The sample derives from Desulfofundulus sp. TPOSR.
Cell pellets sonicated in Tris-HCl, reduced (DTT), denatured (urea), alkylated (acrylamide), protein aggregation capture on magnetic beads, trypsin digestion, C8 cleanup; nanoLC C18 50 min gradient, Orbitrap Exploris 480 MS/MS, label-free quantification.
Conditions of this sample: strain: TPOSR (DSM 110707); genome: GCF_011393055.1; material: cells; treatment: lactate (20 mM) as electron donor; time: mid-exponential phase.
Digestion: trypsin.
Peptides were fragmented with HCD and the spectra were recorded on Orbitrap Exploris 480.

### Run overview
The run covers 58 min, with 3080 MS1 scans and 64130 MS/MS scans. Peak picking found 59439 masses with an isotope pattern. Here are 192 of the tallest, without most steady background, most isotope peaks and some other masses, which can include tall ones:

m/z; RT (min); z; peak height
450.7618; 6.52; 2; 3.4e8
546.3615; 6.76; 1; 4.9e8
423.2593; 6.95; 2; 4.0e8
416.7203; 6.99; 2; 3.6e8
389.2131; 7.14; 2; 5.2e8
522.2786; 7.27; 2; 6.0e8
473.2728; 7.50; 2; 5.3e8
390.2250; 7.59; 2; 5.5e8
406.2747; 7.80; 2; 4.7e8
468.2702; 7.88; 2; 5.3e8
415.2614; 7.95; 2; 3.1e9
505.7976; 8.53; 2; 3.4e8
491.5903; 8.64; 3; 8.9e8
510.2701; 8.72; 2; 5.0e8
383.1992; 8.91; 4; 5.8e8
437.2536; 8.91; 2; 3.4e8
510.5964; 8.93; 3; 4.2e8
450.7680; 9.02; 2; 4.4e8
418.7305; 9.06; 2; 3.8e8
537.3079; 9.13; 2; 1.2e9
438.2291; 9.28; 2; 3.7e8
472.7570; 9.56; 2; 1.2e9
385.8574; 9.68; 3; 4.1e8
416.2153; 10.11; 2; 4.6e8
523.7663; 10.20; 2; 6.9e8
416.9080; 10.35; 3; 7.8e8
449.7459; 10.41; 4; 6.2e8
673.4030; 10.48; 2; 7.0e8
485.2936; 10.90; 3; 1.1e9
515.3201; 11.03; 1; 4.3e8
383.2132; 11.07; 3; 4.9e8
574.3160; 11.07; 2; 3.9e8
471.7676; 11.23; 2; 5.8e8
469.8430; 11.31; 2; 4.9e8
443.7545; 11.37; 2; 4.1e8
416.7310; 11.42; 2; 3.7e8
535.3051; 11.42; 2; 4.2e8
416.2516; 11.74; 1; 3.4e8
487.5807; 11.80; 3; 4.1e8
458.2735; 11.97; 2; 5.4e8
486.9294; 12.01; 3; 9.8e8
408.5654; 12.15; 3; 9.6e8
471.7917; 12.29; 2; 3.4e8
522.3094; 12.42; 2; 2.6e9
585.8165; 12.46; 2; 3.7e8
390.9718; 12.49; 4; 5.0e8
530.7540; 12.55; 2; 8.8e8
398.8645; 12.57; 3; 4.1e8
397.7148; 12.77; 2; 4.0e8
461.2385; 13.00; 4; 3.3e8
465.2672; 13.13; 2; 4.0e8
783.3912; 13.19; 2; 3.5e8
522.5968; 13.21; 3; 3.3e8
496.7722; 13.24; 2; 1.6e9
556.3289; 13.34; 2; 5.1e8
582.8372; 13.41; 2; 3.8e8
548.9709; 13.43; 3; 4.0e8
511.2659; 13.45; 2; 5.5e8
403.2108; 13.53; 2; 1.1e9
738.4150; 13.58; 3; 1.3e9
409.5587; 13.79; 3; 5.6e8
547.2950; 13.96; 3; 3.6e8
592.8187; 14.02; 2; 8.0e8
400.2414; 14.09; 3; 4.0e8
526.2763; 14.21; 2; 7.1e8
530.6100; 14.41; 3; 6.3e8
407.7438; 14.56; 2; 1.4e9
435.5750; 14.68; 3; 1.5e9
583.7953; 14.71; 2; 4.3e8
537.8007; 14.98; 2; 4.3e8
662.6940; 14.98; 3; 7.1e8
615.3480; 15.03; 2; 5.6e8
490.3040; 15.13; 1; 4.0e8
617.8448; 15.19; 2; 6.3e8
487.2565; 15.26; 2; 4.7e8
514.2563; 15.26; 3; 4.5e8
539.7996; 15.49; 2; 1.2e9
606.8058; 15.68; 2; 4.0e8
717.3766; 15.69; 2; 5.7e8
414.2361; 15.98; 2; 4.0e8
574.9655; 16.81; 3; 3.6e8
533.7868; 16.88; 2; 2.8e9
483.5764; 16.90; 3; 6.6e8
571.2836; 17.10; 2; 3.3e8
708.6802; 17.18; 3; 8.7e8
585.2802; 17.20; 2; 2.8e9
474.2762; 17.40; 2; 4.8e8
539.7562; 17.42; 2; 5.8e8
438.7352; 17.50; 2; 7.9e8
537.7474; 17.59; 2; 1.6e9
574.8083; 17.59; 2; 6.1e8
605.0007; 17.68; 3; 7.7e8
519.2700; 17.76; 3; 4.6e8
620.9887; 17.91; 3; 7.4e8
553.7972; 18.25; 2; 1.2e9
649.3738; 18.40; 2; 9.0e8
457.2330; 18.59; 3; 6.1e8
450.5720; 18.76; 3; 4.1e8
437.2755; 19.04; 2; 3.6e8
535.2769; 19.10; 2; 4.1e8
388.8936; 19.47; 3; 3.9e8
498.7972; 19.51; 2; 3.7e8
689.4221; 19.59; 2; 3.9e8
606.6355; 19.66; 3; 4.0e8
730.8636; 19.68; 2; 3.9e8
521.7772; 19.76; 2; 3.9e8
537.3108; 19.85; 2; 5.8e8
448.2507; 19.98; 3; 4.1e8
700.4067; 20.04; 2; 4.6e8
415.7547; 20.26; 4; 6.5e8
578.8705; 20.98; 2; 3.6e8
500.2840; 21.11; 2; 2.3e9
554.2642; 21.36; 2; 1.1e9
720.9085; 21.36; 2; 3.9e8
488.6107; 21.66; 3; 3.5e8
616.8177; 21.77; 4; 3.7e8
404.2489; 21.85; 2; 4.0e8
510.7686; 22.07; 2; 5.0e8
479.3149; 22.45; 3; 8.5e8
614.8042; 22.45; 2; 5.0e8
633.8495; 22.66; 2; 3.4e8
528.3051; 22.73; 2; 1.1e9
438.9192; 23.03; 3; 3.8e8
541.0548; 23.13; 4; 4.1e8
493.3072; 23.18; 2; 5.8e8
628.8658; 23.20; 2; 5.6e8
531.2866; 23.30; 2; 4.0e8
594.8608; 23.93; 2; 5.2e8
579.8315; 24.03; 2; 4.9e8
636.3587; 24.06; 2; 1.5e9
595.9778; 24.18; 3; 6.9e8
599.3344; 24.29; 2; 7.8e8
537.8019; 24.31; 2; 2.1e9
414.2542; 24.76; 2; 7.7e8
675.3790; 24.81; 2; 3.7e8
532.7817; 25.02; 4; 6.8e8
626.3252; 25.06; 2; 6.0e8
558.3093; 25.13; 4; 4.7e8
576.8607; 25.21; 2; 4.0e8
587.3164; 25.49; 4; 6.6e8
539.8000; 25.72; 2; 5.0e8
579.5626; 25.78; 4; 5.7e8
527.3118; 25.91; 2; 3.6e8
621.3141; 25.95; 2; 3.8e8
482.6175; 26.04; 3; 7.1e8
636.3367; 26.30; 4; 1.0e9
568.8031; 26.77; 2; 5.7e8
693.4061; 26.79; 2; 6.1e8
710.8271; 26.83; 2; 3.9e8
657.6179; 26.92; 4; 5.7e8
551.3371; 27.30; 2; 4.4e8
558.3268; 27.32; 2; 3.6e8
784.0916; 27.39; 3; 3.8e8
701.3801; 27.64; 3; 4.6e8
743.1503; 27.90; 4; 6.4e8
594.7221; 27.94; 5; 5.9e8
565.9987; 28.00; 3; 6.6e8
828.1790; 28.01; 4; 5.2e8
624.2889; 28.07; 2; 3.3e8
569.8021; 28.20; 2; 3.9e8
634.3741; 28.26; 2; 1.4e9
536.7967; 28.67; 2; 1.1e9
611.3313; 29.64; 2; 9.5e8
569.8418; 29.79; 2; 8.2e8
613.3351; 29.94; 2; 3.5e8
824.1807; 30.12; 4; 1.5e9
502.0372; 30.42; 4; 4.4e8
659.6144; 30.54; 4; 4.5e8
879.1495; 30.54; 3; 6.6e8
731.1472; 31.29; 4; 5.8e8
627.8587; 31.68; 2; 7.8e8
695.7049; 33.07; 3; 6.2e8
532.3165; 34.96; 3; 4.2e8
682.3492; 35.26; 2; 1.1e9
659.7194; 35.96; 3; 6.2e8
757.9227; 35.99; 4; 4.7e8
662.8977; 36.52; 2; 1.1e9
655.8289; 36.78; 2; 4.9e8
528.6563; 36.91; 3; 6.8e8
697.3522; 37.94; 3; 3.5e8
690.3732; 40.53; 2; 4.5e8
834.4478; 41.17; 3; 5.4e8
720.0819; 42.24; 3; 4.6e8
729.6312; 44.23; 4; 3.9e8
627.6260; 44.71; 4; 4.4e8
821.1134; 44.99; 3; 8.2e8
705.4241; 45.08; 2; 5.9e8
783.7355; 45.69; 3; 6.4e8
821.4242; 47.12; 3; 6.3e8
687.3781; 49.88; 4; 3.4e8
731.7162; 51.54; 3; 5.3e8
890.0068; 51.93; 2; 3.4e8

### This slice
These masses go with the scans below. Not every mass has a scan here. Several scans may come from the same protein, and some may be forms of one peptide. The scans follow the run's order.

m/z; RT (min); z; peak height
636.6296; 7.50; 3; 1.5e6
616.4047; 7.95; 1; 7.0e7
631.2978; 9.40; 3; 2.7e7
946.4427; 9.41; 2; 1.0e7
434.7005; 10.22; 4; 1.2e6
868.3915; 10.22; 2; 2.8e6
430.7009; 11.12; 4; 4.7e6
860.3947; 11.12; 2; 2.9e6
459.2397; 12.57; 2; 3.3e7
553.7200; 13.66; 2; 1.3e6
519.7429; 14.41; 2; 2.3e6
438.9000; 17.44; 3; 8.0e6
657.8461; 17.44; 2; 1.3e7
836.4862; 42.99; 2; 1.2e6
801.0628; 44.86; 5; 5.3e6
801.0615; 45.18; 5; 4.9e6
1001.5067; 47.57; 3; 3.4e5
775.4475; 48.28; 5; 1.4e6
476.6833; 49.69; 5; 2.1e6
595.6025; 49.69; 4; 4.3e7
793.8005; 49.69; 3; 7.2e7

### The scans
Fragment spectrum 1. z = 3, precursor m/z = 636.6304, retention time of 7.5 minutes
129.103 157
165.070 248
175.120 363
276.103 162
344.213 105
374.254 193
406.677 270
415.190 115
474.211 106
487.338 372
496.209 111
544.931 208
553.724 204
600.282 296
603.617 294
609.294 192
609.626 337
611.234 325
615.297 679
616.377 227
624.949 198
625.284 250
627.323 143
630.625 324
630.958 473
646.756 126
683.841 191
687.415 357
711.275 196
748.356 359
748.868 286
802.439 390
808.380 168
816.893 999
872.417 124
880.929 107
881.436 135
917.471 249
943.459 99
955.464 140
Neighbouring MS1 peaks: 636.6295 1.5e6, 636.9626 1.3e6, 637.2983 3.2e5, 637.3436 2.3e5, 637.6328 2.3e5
Shortlist: none found

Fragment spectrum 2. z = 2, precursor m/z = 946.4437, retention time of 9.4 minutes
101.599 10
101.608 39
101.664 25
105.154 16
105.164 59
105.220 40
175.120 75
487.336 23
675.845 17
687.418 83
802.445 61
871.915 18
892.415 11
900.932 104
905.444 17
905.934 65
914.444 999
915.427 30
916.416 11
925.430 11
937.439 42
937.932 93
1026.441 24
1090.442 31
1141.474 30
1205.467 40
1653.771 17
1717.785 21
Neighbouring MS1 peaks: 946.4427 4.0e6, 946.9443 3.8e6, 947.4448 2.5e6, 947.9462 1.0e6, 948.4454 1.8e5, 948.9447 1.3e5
Shortlist:
* M(ox)QHERNYDDAELAKR	90%
Source protein: Formate--tetrahydrofolate ligase (fhs, A0A1M6DXT7, Desulfofundulus thermosubterraneus)
Identified fragments: prec-CH4SO 2+ at 914.444, prec-NH3 2+ at 937.932, y6 at 687.418, y1 at 175.120, y7 at 802.445, prec-H2O 2+ at 937.439, b9 at 1205.467, b8 at 1090.442, b9-CH4SO at 1141.474, b8-CH4SO at 1026.441, y4 at 487.336, b14-CH4SO at 1653.771, y11 2+ at 675.845

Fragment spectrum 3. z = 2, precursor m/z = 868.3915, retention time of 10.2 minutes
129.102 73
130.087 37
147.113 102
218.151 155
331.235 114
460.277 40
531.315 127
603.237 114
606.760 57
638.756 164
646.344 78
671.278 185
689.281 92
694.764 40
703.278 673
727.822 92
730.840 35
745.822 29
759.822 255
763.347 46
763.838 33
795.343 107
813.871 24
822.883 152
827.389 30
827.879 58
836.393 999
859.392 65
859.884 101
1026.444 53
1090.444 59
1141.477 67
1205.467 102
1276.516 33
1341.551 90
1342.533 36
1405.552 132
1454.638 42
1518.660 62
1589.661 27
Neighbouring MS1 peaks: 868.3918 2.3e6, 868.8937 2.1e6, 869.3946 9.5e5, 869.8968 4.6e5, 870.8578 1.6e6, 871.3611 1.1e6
Against scan 2, the neutral mass is about 156.10 Da lighter. Shared peaks include that scan's b8 and b9. Shifted by that mass: that scan's y4 to 331.235 (y3 here), y6 to 531.315 (y5 here), y7 to 646.344 (y6 here).
Shortlist:
* M(ox)QHERNYDDAELAK	99%
Source protein: Formate--tetrahydrofolate ligase (fhs, A0A1M6DXT7, Desulfofundulus thermosubterraneus)
Identified fragments: prec-CH4SO 2+ at 836.393, b11 2+ at 703.278, b12 2+ at 759.822, b10 2+ at 638.756, y2 at 218.151, b11 at 1405.552, y5 at 531.315, b9 2+ at 603.237, y3 at 331.235, b13 2+ at 795.343, y1 at 147.113, b9 at 1205.467, prec-NH3 2+ at 859.884, b11-CH4SO at 1341.551, y6 at 646.344, y1-H2O at 129.102, b9-CH4SO at 1141.477, prec-H2O 2+ at 859.392, b8 at 1090.444, b8-CH4SO at 1026.444, b12-CH4SO at 1454.638, y4 at 460.277, b11-NH3 2+ at 694.764, y1-NH3 at 130.087, y12 2+ at 730.840, b10 at 1276.516, b13 at 1589.661

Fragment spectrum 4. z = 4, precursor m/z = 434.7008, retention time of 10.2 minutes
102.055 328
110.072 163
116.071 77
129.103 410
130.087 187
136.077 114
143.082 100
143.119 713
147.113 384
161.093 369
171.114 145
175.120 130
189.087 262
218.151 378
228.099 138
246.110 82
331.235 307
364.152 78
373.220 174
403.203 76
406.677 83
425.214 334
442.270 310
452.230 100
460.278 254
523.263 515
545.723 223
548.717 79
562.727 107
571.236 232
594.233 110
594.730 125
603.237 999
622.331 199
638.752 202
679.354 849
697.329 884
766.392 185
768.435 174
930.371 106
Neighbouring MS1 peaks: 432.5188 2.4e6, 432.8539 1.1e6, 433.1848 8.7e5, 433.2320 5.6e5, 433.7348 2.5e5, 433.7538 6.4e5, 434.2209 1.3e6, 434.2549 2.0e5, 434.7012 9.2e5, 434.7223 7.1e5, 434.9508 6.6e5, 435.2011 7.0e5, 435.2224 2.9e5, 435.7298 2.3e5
The same neutral mass as scan 3, at another charge and at about the same time. The peaks in common include that scan's b9 2+, b10 2+, y1, y2, y3 and y4.
Shortlist:
* M(ox)QHERNYDDAELAK	99%
Source protein: Formate--tetrahydrofolate ligase (fhs, A0A1M6DXT7, Desulfofundulus thermosubterraneus)
Identified fragments: b9 2+ at 603.237, y1-H2O at 129.103, y1 at 147.113, y2 at 218.151, imm E at 102.055, y4-H2O at 442.270, y3 at 331.235, y4 at 460.278, b8 2+ at 545.723, b10 2+ at 638.752, y1-NH3 at 130.087, imm H at 110.072, b9-NH3 2+ at 594.730, imm Y at 136.077, b9-H2O 2+ at 594.233, b6 2+ at 406.677, b8 3+ at 364.152

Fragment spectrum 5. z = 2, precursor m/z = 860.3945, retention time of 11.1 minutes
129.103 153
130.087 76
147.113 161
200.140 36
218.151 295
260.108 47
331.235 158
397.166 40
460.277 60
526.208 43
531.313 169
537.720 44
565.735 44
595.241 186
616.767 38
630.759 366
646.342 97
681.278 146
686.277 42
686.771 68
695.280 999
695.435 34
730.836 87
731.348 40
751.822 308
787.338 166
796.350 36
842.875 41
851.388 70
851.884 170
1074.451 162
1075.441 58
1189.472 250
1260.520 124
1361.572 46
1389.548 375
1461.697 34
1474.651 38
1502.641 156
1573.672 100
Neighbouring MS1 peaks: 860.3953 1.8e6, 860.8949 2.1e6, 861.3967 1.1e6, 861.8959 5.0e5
Compared with scan 3, this peptide measures about 15.99 Da lighter. Shared peaks include scan 3's y1, y2, y3, y4, y5, y6 and y12 2+. Shifted by that mass, divided by the ion's charge: scan 3's b8 to 1074.451, b9 to 1189.472, b9 2+ to 595.241, b10 to 1260.520, b10 2+ to 630.759.
Shortlist:
* MQHERNYDDAELAK	99%
Source protein: Formate--tetrahydrofolate ligase (fhs, A0A1M6DXT7, Desulfofundulus thermosubterraneus)
Identified fragments: b11 2+ at 695.280, b11 at 1389.548, b10 2+ at 630.759, b12 2+ at 751.822, y2 at 218.151, b9 at 1189.472, b9 2+ at 595.241, prec-NH3 2+ at 851.884, y5 at 531.313, b13 2+ at 787.338, b8 at 1074.451, y1 at 147.113, y3 at 331.235, b12 at 1502.641, y1-H2O at 129.103, b10 at 1260.520, b13 at 1573.672, y6 at 646.342, y12 2+ at 730.836, y1-NH3 at 130.087, prec-H2O 2+ at 851.388, b11-NH3 2+ at 686.771, y4 at 460.277, b2 at 260.108, b8 2+ at 537.720, b4 at 526.208, b11-H2O 2+ at 686.277, b3 at 397.166, a12 at 1474.651, b6 at 796.350, y2-H2O at 200.140

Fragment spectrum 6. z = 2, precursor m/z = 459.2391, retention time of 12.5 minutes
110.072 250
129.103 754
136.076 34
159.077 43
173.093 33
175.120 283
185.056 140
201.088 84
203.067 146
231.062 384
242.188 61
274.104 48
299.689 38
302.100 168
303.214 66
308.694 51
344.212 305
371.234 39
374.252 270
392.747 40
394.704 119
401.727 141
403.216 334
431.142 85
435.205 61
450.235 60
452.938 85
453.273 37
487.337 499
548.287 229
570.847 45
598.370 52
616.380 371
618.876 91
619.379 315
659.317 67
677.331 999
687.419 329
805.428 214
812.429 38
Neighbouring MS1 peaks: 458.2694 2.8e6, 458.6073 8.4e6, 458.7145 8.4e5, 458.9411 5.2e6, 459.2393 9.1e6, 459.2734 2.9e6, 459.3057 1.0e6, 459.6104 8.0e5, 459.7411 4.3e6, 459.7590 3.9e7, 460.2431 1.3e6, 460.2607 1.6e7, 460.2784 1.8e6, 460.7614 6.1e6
Against scan 2, the neutral mass is about 974.41 Da lighter. Recurring here: that scan's y1, y4 and y6. Shifted by that mass: scan 2's b9 to 231.062 (b2 here).
Shortlist:
* DDAELAKR	99%
Source protein: Formate--tetrahydrofolate ligase (fhs, A0A1M6DXT7, Desulfofundulus thermosubterraneus)
Identified fragments: y4 at 487.337, b2 at 231.062, y5 at 616.380, y6 at 687.419, y6 2+ at 344.212, y1 at 175.120, y3 at 374.252, b3 at 302.100, a2 at 203.067, y7 2+ at 401.727, b4 at 431.142, internal AE at 201.088, y2 at 303.214, prec-H2O 2+ at 450.235, y5-H2O at 598.370, y5 2+ at 308.694, a3 at 274.104, y5-H2O 2+ at 299.689, internal AE-CO at 173.093

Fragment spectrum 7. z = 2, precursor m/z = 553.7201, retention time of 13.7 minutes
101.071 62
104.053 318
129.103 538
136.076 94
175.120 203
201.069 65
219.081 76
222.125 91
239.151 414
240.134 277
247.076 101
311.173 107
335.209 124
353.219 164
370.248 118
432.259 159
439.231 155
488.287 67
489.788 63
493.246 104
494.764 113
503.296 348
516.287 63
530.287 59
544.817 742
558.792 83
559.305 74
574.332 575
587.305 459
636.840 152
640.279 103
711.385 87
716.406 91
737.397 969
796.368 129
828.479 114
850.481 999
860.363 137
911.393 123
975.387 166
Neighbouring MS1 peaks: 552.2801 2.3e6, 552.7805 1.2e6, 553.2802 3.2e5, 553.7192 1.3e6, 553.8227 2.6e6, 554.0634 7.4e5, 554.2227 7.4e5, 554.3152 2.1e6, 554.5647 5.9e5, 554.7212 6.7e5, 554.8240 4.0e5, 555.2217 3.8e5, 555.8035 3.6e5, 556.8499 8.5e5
Shortlist:
* MDGYM(ox)MQSK	85%
* MDGYMM(ox)QSK	5%
Source protein: Formate--tetrahydrofolate ligase (fhs, A0A1M6DXT7, Desulfofundulus thermosubterraneus)
Identified fragments (best match): y1-H2O at 129.103, imm M at 104.053, y8 at 975.387, y7 at 860.363, y7-CH4SO at 796.368, y8-CH4SO at 911.393, y4 at 493.246, y5 at 640.279, b2 at 247.076, imm Y at 136.076, a2 at 219.081, imm Q at 101.071
Likely co-fragmented peptide: QKLYAAGISR (2+), giving y1 at 175.120, b3 at 370.248, y4 at 432.259, y5 at 503.296, y6 at 574.332, y7 at 737.397, y8 at 850.481

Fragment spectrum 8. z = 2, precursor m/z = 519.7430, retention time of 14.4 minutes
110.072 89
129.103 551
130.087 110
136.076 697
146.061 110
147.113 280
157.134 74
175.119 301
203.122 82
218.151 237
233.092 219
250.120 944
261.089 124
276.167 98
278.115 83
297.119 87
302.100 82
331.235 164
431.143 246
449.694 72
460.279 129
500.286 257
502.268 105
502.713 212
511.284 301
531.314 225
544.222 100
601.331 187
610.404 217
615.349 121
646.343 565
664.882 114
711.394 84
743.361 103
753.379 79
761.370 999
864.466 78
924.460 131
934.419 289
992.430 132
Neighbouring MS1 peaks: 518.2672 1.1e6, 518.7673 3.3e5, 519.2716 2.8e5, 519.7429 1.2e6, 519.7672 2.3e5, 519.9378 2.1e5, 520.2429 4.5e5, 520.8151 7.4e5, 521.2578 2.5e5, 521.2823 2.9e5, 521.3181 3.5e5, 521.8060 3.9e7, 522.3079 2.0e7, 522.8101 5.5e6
Compared with scan 5, the neutral mass is about 681.30 Da lighter. Recurring here: that scan's y1, y2, y3, y4, y5 and y6.
Shortlist:
* NYDDAELAK	99%
Source protein: Formate--tetrahydrofolate ligase (fhs, A0A1M6DXT7, Desulfofundulus thermosubterraneus)
Identified fragments: y7 at 761.370, a2 at 250.120, imm Y at 136.076, y6 at 646.343, y1-H2O at 129.103, y1 at 147.113, internal DDAE at 431.143, y2 at 218.151, y5 at 531.314, y3 at 331.235, y4 at 460.279, b2-NH3 at 261.089, y1-NH3 at 130.087, y7-H2O at 743.361, b2 at 278.115, internal DDA at 302.100

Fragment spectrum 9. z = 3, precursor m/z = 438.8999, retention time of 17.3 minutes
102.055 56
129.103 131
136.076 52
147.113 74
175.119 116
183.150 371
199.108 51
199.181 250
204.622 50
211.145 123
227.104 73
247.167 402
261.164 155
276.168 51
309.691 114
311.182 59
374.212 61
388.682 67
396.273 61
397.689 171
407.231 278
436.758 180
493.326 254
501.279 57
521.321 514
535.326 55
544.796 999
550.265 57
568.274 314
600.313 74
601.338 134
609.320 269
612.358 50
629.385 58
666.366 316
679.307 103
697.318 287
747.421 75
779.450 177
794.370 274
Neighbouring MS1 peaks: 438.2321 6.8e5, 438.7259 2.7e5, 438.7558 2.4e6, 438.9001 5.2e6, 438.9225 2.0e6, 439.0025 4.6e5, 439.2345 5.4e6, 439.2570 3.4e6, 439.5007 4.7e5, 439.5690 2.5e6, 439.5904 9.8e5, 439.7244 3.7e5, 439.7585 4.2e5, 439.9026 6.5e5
Shortlist:
* PGRPIPEEYTR	99%
Source protein: Formate--tetrahydrofolate ligase (fhs, A0A1M6DXT7, Desulfofundulus thermosubterraneus)
Identified fragments: b5 at 521.321, internal PI-CO at 183.150, y4 at 568.274, y5 at 697.318, y6 at 794.370, y10 2+ at 609.320, a5 at 493.326, y6 2+ at 397.689, b5 2+ at 261.164, internal PI at 211.145, y1 at 175.119, b6 2+ at 309.691, y5-H2O at 679.307, b7 at 747.421, y10-H2O 2+ at 600.313, internal PE at 227.104, y6-H2O 2+ at 388.682, b7 2+ at 374.212, b3 at 311.182, y4-H2O at 550.265, imm E at 102.055, imm Y at 136.076, y2 at 276.168, internal PE-CO at 199.108, b4 2+ at 204.622

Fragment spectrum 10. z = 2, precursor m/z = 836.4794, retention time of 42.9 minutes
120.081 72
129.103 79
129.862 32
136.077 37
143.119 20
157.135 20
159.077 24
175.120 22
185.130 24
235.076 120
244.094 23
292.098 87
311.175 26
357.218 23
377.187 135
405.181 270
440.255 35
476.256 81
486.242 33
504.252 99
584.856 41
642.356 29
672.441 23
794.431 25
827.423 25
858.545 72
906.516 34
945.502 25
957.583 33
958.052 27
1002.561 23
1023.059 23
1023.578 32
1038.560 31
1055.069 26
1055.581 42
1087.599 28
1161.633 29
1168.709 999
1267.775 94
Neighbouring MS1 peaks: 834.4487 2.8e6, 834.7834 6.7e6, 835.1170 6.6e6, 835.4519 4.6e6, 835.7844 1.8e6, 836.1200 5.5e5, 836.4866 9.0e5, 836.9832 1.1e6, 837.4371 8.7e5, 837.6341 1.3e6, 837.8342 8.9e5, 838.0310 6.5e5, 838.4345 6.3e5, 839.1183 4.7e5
Shortlist:
* M(ox)SGLVPNVSVIVATIR	90%
Source protein: Formate--tetrahydrofolate ligase (fhs, A0A1M6DXT7, Desulfofundulus thermosubterraneus)
Identified fragments: y11 at 1168.709, b4 at 405.181, a4 at 377.187, b2 at 235.076, b5 at 504.252, y12 at 1267.775, b3 at 292.098, a5 at 476.256, y8 at 858.545, y11 2+ at 584.856, b5-CH4SO at 440.255, b5-H2O at 486.242, internal VPN at 311.175, y6 at 672.441, y1 at 175.120

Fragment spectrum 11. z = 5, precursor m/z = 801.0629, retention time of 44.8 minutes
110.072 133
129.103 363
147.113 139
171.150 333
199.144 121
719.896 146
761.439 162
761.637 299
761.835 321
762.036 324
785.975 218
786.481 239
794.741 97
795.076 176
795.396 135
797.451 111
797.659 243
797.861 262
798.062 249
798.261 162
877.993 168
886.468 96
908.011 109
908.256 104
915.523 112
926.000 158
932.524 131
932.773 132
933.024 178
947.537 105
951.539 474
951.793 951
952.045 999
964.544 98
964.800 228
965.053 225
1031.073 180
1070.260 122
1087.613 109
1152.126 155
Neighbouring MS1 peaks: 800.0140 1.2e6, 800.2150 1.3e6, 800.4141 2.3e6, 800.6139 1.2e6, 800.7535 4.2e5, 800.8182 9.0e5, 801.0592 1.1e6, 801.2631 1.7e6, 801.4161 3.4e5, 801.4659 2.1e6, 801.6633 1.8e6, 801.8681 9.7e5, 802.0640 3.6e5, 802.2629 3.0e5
Shortlist:
* VVPGRPIPEEYTRENLPLLEKGIENLIHHIGIVKK	60%
Source protein: Formate--tetrahydrofolate ligase (fhs, A0A1M6DXT7, Desulfofundulus thermosubterraneus), if the peptide is right
Identified fragments: y1-H2O at 129.103, a2 at 171.150, y33 5+ 13C3 at 762.036, y33 5+ 13C2 at 761.835, y33 5+ 13C at 761.637, prec-NH3 5+ 13C at 797.861, prec-NH3 5+ 13C2 at 798.062, prec-NH3 5+ at 797.659, y14 2+ 13C at 786.481, y14 2+ at 785.975, b18 2+ at 1031.073, y33 5+ at 761.439, prec-NH3 5+ 13C3 at 798.261, b16 2+ at 926.000, b20 2+ at 1152.126, y1 at 147.113, imm H at 110.072, b2 at 199.144, prec-H2O 5+ at 797.451, b19 2+ at 1087.613

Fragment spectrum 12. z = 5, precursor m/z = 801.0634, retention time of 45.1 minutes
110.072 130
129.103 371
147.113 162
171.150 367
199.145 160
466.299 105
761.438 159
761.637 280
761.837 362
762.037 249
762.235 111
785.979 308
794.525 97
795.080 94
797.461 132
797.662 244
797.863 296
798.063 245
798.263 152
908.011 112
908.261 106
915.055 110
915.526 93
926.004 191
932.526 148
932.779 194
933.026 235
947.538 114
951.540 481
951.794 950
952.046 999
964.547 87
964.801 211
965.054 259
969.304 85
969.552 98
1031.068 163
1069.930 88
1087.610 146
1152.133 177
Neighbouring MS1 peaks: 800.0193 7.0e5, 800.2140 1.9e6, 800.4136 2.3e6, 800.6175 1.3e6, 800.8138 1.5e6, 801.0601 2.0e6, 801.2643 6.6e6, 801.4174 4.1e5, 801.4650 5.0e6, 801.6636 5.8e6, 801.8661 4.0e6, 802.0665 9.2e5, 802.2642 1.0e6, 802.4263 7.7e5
Shortlist:
* VVPGRPIPEEYTRENLPLLEKGIENLIHHIGIVKK	90%
Source protein: Formate--tetrahydrofolate ligase (fhs, A0A1M6DXT7, Desulfofundulus thermosubterraneus)
Identified fragments: y1-H2O at 129.103, a2 at 171.150, y33 5+ 13C2 at 761.837, y14 2+ at 785.979, prec-NH3 5+ 13C at 797.863, y33 5+ 13C at 761.637, y33 5+ 13C3 at 762.037, prec-NH3 5+ 13C2 at 798.063, prec-NH3 5+ at 797.662, b16 2+ at 926.004, b20 2+ at 1152.133, b18 2+ at 1031.068, y1 at 147.113, b2 at 199.145, y33 5+ at 761.438, prec-NH3 5+ 13C3 at 798.263, b19 2+ at 1087.610, prec-H2O 5+ at 797.461, imm H at 110.072, y8 2+ at 466.299, y7 at 794.525, b28 3+ at 1069.930

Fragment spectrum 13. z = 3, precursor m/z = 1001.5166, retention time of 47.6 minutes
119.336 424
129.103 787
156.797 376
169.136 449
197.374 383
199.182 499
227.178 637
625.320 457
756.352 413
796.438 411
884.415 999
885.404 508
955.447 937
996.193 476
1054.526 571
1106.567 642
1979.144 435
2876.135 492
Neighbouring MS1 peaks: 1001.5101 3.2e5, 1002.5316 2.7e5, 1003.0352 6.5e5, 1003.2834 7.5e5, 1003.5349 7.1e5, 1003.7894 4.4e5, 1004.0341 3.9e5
Shortlist:
* IIVAYDMKGN(deam)PVTTSDLEVAGAMTAFMR	70%
* IIVAYDMKGNPVTTSDLEVAGAMTAFMR isolated at M+1	20%
Source protein: Formate--tetrahydrofolate ligase (fhs, A0A1M6DXT7, Desulfofundulus thermosubterraneus)
Identified fragments (best match): y8 at 884.415, y9 at 955.447, b10 at 1106.567, b2 at 227.178, y10 at 1054.526, a2 at 199.182, y5 at 625.320, y6 at 756.352

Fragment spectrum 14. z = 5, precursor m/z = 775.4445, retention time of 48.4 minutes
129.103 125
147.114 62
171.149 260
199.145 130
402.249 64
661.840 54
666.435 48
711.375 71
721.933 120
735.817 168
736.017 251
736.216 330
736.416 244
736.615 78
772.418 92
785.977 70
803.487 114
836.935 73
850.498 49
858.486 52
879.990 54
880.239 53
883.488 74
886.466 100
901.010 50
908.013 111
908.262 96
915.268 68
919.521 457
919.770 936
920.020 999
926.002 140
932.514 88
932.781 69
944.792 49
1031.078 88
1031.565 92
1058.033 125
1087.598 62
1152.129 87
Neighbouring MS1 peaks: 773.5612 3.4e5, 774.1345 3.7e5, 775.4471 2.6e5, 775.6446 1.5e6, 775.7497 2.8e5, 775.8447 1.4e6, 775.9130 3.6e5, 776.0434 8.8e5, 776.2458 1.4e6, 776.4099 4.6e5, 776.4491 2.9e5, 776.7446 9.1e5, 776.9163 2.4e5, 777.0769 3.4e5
Against scan 12, this peptide measures about 128.09 Da lighter. Shared peaks include that scan's b2, b16 2+, b18 2+, b19 2+, b20 2+ and y1. Shifted by that mass, divided by the ion's charge: that scan's y7 to 666.435 (y6 here), y8 2+ to 402.249 (y7 2+ here), y14 2+ to 721.933 (y13 2+ here), y33 5+ to 735.817 (y32 5+ here).
Shortlist:
* VVPGRPIPEEYTRENLPLLEKGIENLIHHIGIVK	90%
Source protein: Formate--tetrahydrofolate ligase (fhs, A0A1M6DXT7, Desulfofundulus thermosubterraneus)
Identified fragments: y32 5+ 13C2 at 736.216, a2 at 171.149, y32 5+ 13C at 736.017, y32 5+ 13C3 at 736.416, y32 5+ at 735.817, b16 2+ at 926.002, b2 at 199.145, y1-H2O at 129.103, y13 2+ at 721.933, y7 at 803.487, b18 2+ at 1031.078, b20 2+ at 1152.129, y14 2+ at 785.977, y7 2+ at 402.249, b19 2+ at 1087.598, y1 at 147.114, y15 2+ at 850.498, y6 at 666.435

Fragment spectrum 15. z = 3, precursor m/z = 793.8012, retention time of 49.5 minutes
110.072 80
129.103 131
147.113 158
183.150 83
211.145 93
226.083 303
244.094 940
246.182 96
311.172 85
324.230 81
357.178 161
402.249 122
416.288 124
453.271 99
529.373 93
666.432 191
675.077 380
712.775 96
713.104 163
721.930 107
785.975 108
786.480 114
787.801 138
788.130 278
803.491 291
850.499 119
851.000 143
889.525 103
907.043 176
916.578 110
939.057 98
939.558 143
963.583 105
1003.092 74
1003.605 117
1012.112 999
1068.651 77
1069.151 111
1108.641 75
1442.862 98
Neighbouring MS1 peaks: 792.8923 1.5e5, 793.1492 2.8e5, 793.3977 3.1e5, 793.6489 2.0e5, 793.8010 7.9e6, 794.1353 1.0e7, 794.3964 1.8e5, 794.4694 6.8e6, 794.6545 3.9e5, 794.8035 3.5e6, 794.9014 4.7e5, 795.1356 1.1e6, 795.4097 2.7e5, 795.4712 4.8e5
Against scan 14, this peptide measures about 1493.80 Da lighter. The peaks in common include that scan's y1, y6, y7, y7 2+, y13 2+, y14 2+ and y15 2+.
Shortlist:
* ENLPLLEKGIENLIHHIGIVK	99%
Source protein: Formate--tetrahydrofolate ligase (fhs, A0A1M6DXT7, Desulfofundulus thermosubterraneus)
Identified fragments: y18 2+ at 1012.112, b2 at 244.094, y18 3+ at 675.077, b2-H2O at 226.083, y7 at 803.491, prec-NH3 3+ at 788.130, y6 at 666.432, y16 2+ at 907.043, y19 3+ 13C at 713.104, b3 at 357.178, y1 at 147.113, y15 2+ 13C at 851.000, prec-H2O 3+ at 787.801, y1-H2O at 129.103, y4 at 416.288, y7 2+ at 402.249, y15 2+ at 850.499, y18-NH3 2+ at 1003.605, y14 2+ 13C at 786.480, y19 2+ 13C at 1069.151, y8 at 916.578, y14 2+ at 785.975, y13 2+ at 721.930, y17 2+ at 963.583, internal PLLE at 453.271, y13 at 1442.862, y2 at 246.182, y19 3+ at 712.775, y5 at 529.373, internal LP at 211.145, internal LP-CO at 183.150, internal LPL at 324.230, imm H at 110.072, y19 2+ at 1068.651

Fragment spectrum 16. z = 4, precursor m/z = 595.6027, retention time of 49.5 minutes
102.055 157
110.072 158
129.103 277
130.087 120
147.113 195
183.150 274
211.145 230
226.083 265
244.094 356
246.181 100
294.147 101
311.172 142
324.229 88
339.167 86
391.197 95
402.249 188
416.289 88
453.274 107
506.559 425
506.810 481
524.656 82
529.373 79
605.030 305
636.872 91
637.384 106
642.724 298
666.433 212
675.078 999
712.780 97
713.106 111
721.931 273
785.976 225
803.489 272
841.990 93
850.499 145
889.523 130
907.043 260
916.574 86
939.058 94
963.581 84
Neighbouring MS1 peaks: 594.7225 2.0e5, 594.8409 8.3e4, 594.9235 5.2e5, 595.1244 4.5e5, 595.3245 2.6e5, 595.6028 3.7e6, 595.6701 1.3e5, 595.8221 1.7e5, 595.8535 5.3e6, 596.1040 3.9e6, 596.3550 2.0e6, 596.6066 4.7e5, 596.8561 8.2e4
Same neutral mass as scan 15, in a different charge state and at about the same time. Shared peaks include scan 15's y7 2+, y8, y13 2+, y14 2+, y15 2+, y16 2+, y17 2+ and y18 3+.
Shortlist:
* ENLPLLEKGIENLIHHIGIVK	99%
Source protein: Formate--tetrahydrofolate ligase (fhs, A0A1M6DXT7, Desulfofundulus thermosubterraneus)
Identified fragments: y18 3+ at 675.078, y18 4+ 13C at 506.810, y18 4+ at 506.559, b2 at 244.094, y16 3+ at 605.030, y17 3+ at 642.724, y1-H2O at 129.103, internal LP-CO at 183.150, y13 2+ at 721.931, y7 at 803.489, b2-H2O at 226.083, y16 2+ at 907.043, internal LP at 211.145, y14 2+ at 785.976, y6 at 666.433, y1 at 147.113, y7 2+ at 402.249, imm H at 110.072, a1 at 102.055, y15 2+ at 850.499, y1-NH3 at 130.087, internal PLLE at 453.274, y2 at 246.181, y15-NH3 2+ at 841.990, y11 2+ at 636.872, y4 at 416.289, internal LPL at 324.229, y8 at 916.574, b3-H2O at 339.167, y17 2+ at 963.581, y5 at 529.373

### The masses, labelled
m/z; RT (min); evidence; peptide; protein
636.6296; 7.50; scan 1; unassigned; -
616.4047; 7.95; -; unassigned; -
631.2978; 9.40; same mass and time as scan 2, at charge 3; M(ox)QHERNYDDAELAKR; fhs
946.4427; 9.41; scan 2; M(ox)QHERNYDDAELAKR; fhs
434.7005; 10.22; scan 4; M(ox)QHERNYDDAELAK; fhs
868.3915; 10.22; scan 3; M(ox)QHERNYDDAELAK; fhs
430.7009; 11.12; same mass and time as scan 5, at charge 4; MQHERNYDDAELAK; fhs
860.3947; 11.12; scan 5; MQHERNYDDAELAK; fhs
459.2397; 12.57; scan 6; DDAELAKR; fhs
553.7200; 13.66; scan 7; MDGYM(ox)MQSK (site uncertain); fhs
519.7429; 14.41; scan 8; NYDDAELAK; fhs
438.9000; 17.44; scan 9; PGRPIPEEYTR; fhs
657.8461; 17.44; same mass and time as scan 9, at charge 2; PGRPIPEEYTR; fhs
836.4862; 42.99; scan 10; M(ox)SGLVPNVSVIVATIR; fhs
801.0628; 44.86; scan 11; VVPGRPIPEEYTRENLPLLEKGIENLIHHIGIVKK (uncertain); fhs, if the peptide is right
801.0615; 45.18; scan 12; VVPGRPIPEEYTRENLPLLEKGIENLIHHIGIVKK; fhs
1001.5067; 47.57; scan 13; IIVAYDMKGN(deam)PVTTSDLEVAGAMTAFMR (uncertain); fhs
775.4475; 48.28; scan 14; VVPGRPIPEEYTRENLPLLEKGIENLIHHIGIVK; fhs
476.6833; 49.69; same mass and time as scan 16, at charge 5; ENLPLLEKGIENLIHHIGIVK; fhs
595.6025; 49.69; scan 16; ENLPLLEKGIENLIHHIGIVK; fhs
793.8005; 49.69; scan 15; ENLPLLEKGIENLIHHIGIVK; fhs

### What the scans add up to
- Scans 2, 3, 4, 5, 6, 7, 8, 9, 10, 12, 13, 14, 15 and 16: 11 peptides of Formate--tetrahydrofolate ligase (fhs, A0A1M6DXT7, Desulfofundulus thermosubterraneus). These scans cover residues 156-170, 206-214, 243-270, 338-353 and 364-398 of its 586 residues. Scan 11 may belong here too.